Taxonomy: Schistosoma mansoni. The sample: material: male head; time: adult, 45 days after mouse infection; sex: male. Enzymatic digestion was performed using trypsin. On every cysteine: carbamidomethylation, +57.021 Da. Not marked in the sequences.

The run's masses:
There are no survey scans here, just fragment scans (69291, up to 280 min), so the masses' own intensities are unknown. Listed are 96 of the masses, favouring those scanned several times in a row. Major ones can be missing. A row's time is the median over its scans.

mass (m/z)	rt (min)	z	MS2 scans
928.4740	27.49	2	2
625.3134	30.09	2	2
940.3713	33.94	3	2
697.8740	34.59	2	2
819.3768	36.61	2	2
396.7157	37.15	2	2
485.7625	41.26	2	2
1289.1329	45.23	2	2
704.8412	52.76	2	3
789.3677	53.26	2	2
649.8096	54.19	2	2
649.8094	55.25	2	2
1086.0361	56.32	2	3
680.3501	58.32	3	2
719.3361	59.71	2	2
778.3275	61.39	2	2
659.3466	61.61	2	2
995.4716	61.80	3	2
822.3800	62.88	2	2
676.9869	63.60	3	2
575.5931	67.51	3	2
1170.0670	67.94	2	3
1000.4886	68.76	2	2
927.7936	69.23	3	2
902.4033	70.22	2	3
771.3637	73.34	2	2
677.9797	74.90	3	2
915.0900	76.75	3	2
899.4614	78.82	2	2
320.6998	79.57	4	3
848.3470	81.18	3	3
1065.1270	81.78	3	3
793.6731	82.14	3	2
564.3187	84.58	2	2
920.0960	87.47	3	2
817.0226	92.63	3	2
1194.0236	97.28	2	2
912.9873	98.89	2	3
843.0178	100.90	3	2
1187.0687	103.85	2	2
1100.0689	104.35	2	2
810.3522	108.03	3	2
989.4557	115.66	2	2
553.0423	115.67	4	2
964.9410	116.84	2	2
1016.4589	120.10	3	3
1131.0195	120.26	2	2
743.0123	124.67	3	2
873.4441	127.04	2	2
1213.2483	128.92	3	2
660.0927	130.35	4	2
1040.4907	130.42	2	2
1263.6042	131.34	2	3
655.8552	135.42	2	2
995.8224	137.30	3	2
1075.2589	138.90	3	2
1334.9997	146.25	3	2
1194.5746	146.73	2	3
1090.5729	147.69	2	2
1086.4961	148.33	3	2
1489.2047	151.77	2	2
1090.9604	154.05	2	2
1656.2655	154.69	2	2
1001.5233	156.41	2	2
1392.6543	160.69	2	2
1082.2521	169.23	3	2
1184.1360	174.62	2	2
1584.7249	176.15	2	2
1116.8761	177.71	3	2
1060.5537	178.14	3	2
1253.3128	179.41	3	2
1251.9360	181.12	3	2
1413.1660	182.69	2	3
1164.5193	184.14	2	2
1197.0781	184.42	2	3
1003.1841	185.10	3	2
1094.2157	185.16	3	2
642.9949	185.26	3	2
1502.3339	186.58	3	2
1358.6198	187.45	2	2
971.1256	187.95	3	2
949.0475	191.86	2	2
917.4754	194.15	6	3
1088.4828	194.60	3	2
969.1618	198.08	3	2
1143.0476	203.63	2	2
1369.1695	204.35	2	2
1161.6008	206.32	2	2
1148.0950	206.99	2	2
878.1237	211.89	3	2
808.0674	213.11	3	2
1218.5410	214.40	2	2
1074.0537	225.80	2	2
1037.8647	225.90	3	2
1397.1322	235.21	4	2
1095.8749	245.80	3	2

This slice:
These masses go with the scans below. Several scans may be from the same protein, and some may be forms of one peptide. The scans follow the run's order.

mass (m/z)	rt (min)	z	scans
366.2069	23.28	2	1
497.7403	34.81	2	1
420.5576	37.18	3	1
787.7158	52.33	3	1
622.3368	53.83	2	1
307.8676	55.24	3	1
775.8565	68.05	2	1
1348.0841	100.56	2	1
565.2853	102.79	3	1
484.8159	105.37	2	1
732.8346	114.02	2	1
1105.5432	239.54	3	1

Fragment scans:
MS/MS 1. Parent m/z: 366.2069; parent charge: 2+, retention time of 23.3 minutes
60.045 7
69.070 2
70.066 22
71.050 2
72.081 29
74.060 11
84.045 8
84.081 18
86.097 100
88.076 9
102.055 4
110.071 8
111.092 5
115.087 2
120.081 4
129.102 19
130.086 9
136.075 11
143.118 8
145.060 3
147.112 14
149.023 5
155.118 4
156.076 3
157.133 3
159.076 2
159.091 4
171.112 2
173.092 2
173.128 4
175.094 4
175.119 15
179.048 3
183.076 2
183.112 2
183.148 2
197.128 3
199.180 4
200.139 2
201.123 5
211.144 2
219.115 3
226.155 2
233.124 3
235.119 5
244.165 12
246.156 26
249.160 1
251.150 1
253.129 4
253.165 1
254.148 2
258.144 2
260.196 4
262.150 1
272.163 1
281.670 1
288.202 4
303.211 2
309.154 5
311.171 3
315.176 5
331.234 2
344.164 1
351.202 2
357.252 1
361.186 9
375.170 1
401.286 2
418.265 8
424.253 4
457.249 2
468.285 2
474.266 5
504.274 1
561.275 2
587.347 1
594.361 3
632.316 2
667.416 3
Interpretation: SGLIDAR (prob. 99%)
Source protein: Programmed cell death protein, putative (A0A3Q0KH72)
Peak identities:
m/z 86.097: immonium L/I
m/z 246.156: y2
m/z 175.119: y1
m/z 361.186: y3
m/z 60.045: a1
m/z 474.266: y4
m/z 145.060: b2
m/z 258.144: b3
m/z 587.347: y5

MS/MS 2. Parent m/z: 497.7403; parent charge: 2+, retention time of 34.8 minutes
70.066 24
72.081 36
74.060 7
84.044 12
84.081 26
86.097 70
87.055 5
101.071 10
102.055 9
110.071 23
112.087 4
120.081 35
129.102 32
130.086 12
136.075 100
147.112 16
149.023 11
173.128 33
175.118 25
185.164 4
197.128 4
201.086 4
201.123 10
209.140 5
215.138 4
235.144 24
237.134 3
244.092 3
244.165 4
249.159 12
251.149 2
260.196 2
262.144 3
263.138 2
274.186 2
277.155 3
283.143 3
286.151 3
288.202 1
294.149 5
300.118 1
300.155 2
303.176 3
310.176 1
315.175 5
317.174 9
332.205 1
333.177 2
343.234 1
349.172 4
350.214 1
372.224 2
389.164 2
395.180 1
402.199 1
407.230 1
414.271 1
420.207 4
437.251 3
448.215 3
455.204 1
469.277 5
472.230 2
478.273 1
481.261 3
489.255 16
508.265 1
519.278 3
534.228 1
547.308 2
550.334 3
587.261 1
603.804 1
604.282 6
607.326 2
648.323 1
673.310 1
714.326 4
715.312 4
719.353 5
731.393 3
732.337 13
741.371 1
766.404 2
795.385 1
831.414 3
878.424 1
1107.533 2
Interpretation: YVQDWQR (prob. 99%)
Source protein: Programmed cell death protein, putative (A0A3Q0KH72)
Peak identities:
m/z 136.075: immonium Y
m/z 72.081: immonium V
m/z 175.118: y1
m/z 235.144: a2
m/z 489.255: y3
m/z 732.337: y5
m/z 84.044: immonium Q-NH3
m/z 101.071: immonium Q
m/z 604.282: y4
m/z 714.326: y5-H2O
m/z 715.312: y5-NH3
m/z 112.087: immonium R-NH3
m/z 286.151: y2-NH3
m/z 303.176: y2
m/z 831.414: y6
m/z 263.138: b2
m/z 472.230: y3-NH3
m/z 587.261: y4-NH3

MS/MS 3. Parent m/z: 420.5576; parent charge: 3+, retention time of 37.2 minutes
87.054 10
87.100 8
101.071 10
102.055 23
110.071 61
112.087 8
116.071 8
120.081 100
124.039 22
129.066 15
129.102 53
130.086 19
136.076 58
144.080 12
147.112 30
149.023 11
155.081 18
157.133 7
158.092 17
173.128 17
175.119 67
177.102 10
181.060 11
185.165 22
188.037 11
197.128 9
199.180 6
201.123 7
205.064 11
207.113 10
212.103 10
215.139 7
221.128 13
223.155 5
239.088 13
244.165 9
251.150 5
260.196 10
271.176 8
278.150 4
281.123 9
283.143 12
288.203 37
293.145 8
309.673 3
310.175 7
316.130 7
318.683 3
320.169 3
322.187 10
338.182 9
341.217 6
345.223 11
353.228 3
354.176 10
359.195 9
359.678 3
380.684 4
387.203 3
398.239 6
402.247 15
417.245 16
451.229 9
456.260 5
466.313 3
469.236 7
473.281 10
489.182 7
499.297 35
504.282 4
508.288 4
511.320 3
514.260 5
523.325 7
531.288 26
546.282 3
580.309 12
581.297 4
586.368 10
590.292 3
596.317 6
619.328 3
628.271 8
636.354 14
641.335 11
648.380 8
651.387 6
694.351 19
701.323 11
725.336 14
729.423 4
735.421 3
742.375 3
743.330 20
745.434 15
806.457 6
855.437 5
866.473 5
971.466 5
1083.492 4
Interpretation: GM[+15.9949]VPNPHLGPPK (prob. 90%)
Source protein: Fer-1-related (A0A5K4EP01)
Peak identities:
m/z 110.071: immonium H
m/z 129.102: y1-H2O
m/z 147.112: y1
m/z 130.086: y1-NH3
m/z 745.434: y7
m/z 205.064: b2
m/z 87.054: immonium N
m/z 451.229: b5-CH4SO
m/z 244.165: y2
m/z 648.380: y6
m/z 398.239: y4
m/z 341.217: y3
m/z 511.320: y5

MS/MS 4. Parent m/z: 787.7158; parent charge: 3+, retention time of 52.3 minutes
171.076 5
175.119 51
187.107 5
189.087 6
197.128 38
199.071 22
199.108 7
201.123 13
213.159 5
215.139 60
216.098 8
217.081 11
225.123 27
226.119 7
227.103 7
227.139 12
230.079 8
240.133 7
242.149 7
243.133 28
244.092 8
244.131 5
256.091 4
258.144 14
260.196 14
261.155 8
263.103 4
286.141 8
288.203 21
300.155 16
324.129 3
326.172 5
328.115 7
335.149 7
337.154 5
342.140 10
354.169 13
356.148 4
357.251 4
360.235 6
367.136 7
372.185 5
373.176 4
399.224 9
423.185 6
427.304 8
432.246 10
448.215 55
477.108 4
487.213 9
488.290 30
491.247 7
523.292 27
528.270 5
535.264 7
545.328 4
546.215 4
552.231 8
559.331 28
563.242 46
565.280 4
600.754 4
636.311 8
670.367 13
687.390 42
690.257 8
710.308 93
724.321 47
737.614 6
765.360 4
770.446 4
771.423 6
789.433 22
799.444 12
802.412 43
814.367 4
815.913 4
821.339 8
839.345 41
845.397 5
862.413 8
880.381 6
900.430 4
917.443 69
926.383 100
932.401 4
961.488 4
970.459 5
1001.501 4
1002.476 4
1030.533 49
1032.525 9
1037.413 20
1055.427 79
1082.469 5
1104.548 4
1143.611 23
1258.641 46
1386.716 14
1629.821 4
Interpretation: GSGGTGTDVNEKDILDDQAGAGKR (prob. 99%)
Source protein: Fer-1-related (A0A5K4EP01)
Peak identities:
m/z 917.443: y9
m/z 175.119: y1
m/z 1030.533: y10
m/z 1258.641: y12
m/z 802.412: y8
m/z 687.390: y7
m/z 488.290: y5
m/z 559.331: y6
m/z 1143.611: y11
m/z 670.367: y7-NH3
m/z 342.140: b5-H2O
m/z 487.213: internal NEKD
m/z 216.098: internal GGT
m/z 360.235: y3
m/z 372.185: internal NEK
m/z 1629.821: y15
m/z 1001.501: y19 2+
m/z 600.754: b13-H2O 2+

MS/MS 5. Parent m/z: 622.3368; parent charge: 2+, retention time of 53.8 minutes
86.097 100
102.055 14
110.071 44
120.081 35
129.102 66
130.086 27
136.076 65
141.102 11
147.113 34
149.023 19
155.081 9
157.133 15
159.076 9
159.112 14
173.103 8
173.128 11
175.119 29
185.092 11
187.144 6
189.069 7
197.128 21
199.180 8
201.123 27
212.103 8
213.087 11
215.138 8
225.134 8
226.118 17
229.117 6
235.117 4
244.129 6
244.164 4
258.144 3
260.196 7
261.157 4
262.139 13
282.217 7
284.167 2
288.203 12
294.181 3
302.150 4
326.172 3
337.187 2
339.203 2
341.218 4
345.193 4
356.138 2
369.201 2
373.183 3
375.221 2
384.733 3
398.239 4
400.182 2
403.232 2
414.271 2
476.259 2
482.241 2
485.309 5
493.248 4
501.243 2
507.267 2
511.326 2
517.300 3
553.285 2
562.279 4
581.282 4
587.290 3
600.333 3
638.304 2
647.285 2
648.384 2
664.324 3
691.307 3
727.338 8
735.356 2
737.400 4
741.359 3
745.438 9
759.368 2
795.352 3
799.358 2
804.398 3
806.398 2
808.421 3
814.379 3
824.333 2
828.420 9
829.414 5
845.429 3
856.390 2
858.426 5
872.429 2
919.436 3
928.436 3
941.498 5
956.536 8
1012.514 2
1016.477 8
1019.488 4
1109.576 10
Compared with scan 3, this peptide measures about 15.99 Da lighter. Recurring here: that scan's y1, y2, y3, y4, y5, y6 and y7. Shifted by that mass: that scan's b2 to 189.069.
Interpretation: GMVPNPHLGPPK (prob. 99%)
Source protein: Fer-1-related (A0A5K4EP01)
Peak identities:
m/z 86.097: immonium L/I
m/z 129.102: y1-H2O
m/z 110.071: immonium H
m/z 147.113: y1
m/z 130.086: y1-NH3
m/z 828.420: b8-H2O
m/z 745.438: y7
m/z 956.536: y9
m/z 189.069: b2
m/z 829.414: b8-NH3
m/z 244.164: y2
m/z 341.218: y3
m/z 398.239: y4
m/z 648.384: y6
m/z 511.326: y5
Further peaks fit a co-eluting peptide: APGFAHM[+15.9949]AAIDK [z=2] - b3 226.118, y2 262.139, y3 375.221, y5 517.300, b6 581.282, b8 799.358, y8 872.429

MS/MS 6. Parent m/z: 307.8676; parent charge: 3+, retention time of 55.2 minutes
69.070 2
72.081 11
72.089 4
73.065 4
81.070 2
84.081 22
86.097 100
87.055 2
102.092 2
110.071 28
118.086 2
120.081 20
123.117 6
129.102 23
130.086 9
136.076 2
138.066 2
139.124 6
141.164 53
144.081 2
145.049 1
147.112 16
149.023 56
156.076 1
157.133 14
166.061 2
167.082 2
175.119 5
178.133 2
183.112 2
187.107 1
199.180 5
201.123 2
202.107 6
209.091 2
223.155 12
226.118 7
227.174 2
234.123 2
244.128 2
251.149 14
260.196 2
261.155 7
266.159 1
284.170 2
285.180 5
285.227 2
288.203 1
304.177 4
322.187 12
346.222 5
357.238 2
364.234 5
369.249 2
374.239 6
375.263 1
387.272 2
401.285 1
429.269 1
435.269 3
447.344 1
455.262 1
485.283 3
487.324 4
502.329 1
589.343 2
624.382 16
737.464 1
Interpretation: LALHILNK (prob. 99%)
Source protein: Fer-1-related (A0A5K4EP01)
Peak identities:
m/z 86.097: immonium L/I
m/z 110.071: immonium H
m/z 129.102: y1-H2O
m/z 84.081: immonium K-NH3
m/z 624.382: y5
m/z 147.112: y1
m/z 157.133: a2
m/z 322.187: internal ALH
m/z 130.086: y1-NH3
m/z 261.155: y2
m/z 374.239: y3
m/z 364.234: internal LHI
m/z 487.324: y4
m/z 304.177: y5-NH3 2+
m/z 435.269: b4
m/z 244.128: y2-NH3
m/z 87.055: immonium N
m/z 737.464: y6

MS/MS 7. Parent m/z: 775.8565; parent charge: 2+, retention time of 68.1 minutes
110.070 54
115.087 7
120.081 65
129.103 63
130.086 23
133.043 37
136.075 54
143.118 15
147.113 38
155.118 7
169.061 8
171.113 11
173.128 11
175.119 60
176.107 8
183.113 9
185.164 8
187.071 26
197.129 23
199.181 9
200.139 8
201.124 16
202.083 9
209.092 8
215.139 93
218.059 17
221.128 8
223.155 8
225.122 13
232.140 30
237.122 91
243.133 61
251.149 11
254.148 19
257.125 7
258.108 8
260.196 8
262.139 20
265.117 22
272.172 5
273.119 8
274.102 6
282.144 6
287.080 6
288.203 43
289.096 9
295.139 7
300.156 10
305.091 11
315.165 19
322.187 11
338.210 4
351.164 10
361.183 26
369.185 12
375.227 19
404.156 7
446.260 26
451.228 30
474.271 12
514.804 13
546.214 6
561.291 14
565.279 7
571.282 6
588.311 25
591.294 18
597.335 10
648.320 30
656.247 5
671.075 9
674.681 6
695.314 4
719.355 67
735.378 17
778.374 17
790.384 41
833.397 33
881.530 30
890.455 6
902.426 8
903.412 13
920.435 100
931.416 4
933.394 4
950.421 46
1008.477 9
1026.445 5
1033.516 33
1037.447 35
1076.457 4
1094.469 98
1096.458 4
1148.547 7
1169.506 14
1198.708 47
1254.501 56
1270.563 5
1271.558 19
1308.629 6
Interpretation: DKCGAELWGCNIK (prob. 90%)
Source protein: Venom protein (G4VNL7)
Peak identities:
m/z 129.103: y1-H2O
m/z 147.113: y1
m/z 133.043: immonium C(cam)
m/z 130.086: y1-NH3
m/z 591.294: y5
m/z 260.196: y2
m/z 565.279: y10-H2O 2+
m/z 404.156: b3
m/z 890.455: y7

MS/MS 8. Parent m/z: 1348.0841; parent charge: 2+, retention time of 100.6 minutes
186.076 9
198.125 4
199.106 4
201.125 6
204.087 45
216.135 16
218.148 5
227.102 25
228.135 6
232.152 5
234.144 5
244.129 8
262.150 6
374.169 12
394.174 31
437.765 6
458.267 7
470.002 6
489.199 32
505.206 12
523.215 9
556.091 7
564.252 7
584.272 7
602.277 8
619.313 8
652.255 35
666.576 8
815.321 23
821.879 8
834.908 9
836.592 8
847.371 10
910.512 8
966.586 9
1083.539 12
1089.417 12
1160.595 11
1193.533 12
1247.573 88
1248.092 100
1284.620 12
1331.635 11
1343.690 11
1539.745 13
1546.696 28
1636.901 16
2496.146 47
Interpretation: LSKPEFDLCVQECGSQYEECSK selected as M+2 (prob. 85%)
Source protein: Venom protein (G4VNL7)
Peak identities:
m/z 652.255: y5
m/z 394.174: y3
m/z 815.321: y6
m/z 216.135: y2-H2O
m/z 505.206: y4-H2O
m/z 523.215: y4
m/z 201.125: b2
m/z 234.144: y2

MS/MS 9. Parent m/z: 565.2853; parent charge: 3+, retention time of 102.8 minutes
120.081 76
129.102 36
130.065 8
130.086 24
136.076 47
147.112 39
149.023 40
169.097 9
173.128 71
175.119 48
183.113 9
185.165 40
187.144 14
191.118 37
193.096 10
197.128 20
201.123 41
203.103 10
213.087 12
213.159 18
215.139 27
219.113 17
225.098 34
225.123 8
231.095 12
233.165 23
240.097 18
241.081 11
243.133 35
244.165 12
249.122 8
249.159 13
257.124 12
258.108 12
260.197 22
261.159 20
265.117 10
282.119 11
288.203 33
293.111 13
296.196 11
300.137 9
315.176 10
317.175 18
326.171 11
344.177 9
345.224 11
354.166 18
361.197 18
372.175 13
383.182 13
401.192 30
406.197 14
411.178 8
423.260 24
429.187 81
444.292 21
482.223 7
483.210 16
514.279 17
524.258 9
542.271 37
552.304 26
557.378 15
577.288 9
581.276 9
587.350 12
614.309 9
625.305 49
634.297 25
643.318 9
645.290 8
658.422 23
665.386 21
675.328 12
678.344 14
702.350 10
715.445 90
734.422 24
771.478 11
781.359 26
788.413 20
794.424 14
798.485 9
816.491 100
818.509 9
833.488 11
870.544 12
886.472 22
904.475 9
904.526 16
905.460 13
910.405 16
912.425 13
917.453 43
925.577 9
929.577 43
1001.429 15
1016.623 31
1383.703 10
Interpretation: HSGFLTEQEIEYIK (prob. 99%)
Source protein: Venom protein (G4VNL7)
Peak identities:
m/z 429.187: b4
m/z 120.081: immonium F
m/z 625.305: b6-H2O
m/z 136.076: immonium Y
m/z 147.112: y1
m/z 542.271: b5
m/z 129.102: y1-H2O
m/z 225.098: b2
m/z 401.192: a4
m/z 552.304: y4
m/z 130.086: y1-NH3
m/z 423.260: y3
m/z 260.197: y2
m/z 665.386: y5
m/z 354.166: internal EIE-H2O
m/z 514.279: a5
m/z 794.424: y6
m/z 406.197: internal IEY
m/z 372.175: internal EIE
m/z 905.460: y7-NH3
m/z 282.119: b3
m/z 643.318: b6
m/z 524.258: b5-H2O
m/z 904.475: y7-H2O
m/z 411.178: b4-H2O
Further peaks fit a co-eluting peptide: LSLTGTLVVAR [z=2] - y1 175.119, b2 201.123, y3 345.224, y4 444.292, y5 557.378, y6 658.422, y7 715.445, y8 816.491, y9 929.577

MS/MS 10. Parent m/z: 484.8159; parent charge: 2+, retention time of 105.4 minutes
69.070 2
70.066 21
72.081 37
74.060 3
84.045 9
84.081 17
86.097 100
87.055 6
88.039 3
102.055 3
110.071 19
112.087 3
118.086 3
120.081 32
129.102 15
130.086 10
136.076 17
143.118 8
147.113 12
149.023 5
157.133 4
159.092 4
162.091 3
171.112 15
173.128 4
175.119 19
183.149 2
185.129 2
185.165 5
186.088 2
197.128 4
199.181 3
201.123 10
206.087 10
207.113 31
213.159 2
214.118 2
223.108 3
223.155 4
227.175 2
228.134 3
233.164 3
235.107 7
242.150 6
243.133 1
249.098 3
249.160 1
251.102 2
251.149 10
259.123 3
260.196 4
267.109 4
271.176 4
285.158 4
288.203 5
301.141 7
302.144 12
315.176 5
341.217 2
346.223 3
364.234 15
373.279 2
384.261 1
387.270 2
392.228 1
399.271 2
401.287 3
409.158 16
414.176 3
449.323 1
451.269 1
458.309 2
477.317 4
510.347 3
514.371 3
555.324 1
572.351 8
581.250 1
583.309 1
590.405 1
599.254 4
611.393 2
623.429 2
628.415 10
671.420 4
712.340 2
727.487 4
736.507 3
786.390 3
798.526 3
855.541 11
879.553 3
Interpretation: LGAVNLLLR (prob. 99%)
Source protein: Fer-1-related (A0A5K4EP01)
Peak identities:
m/z 86.097: immonium L/I
m/z 72.081: immonium V
m/z 175.119: y1
m/z 171.112: b2
m/z 855.541: y8
m/z 628.415: y5
m/z 143.118: a2
m/z 242.150: b3
m/z 87.055: immonium N
m/z 288.203: y2
m/z 271.176: y2-NH3
m/z 727.487: y6
m/z 112.087: immonium R-NH3
m/z 401.287: y3
m/z 514.371: y4
m/z 228.134: internal GAV
m/z 798.526: y7
m/z 341.217: b4
m/z 611.393: y5-NH3
m/z 384.261: y3-NH3
Further peaks fit a co-eluting peptide: EHFANLAVNAVLR [z=3] - b2 267.109, y3 387.270, b3 414.176, y4 458.309, y5 572.351, b5 599.254, y6 671.420, b6 712.340

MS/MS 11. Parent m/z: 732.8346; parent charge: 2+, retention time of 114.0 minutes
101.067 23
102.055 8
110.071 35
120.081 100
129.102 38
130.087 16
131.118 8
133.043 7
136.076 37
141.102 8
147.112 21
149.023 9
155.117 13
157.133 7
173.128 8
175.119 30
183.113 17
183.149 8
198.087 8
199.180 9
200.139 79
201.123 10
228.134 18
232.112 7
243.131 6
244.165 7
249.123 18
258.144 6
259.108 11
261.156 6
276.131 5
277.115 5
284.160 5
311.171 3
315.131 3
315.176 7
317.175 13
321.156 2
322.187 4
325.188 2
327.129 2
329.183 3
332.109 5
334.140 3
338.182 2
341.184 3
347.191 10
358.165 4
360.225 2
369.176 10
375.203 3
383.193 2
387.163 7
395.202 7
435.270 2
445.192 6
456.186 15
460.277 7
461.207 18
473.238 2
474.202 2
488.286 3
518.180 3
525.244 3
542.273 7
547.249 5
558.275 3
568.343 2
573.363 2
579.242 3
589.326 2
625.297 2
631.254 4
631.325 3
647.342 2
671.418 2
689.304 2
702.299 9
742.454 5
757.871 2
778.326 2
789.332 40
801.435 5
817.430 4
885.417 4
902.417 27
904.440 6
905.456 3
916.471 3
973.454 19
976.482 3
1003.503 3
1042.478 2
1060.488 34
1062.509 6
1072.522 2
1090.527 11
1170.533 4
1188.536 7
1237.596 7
Interpretation: EFQSALSCFGYR (prob. 99%)
Source protein: Programmed cell death protein, putative (A0A3Q0KH72)
Peak identities:
m/z 120.081: immonium F
m/z 789.332: y6
m/z 136.076: immonium Y
m/z 1060.488: y9
m/z 175.119: y1
m/z 902.417: y7
m/z 973.454: y8
m/z 249.123: a2
m/z 259.108: b2-H2O
m/z 702.299: y5
m/z 102.055: a1
m/z 133.043: immonium C(cam)
m/z 387.163: b3-H2O
m/z 395.202: y3
m/z 1188.536: y10
m/z 542.273: y4
m/z 277.115: b2
m/z 1170.533: y10-H2O
m/z 525.244: y4-NH3
m/z 321.156: y2-NH3
m/z 1042.478: y9-H2O
m/z 338.182: y2
m/z 474.202: b4-H2O

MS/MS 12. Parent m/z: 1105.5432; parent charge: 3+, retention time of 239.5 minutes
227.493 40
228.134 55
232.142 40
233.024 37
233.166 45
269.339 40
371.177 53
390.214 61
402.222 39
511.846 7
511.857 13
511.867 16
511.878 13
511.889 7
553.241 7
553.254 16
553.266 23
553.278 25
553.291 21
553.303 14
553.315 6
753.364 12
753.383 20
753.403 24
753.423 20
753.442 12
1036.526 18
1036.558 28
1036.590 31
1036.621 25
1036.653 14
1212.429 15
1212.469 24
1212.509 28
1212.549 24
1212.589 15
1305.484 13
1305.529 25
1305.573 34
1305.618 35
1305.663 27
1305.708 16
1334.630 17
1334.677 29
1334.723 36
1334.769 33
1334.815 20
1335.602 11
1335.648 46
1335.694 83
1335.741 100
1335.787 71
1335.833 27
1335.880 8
Interpretation: no reliable match

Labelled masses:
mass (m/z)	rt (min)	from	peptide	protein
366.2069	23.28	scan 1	SGLIDAR	Programmed cell death protein, putative (A0A3Q0KH72)
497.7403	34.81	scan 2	YVQDWQR	Programmed cell death protein, putative (A0A3Q0KH72)
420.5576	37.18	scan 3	GM[+15.9949]VPNPHLGPPK	Fer-1-related (A0A5K4EP01)
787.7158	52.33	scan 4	GSGGTGTDVNEKDILDDQAGAGKR	Fer-1-related (A0A5K4EP01)
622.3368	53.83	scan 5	GMVPNPHLGPPK	Fer-1-related (A0A5K4EP01)
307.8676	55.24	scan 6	LALHILNK	Fer-1-related (A0A5K4EP01)
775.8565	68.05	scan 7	DKCGAELWGCNIK	Venom protein (G4VNL7)
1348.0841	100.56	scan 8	LSKPEFDLCVQECGSQYEECSK selected as M+2	Venom protein (G4VNL7)
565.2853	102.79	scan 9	HSGFLTEQEIEYIK	Venom protein (G4VNL7)
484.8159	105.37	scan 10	LGAVNLLLR	Fer-1-related (A0A5K4EP01)
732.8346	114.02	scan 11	EFQSALSCFGYR	Programmed cell death protein, putative (A0A3Q0KH72)
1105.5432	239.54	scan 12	unknown	-

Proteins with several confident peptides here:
- Scans 1, 2 and 11: 3 peptides of Programmed cell death protein, putative (A0A3Q0KH72). These scans cover residues 70-76 and 86-104 of its 171 residues.
- Scans 3, 4, 5, 6 and 10: 4 peptides of Fer-1-related (A0A5K4EP01). These scans cover residues 160-183, 662-670, 1742-1753 and 1756-1763 of its 2083 residues.
- Scans 7, 8 and 9: 3 peptides of Venom protein (G4VNL7). These scans cover residues 28-49, 94-106 and 109-122 of its 134 residues.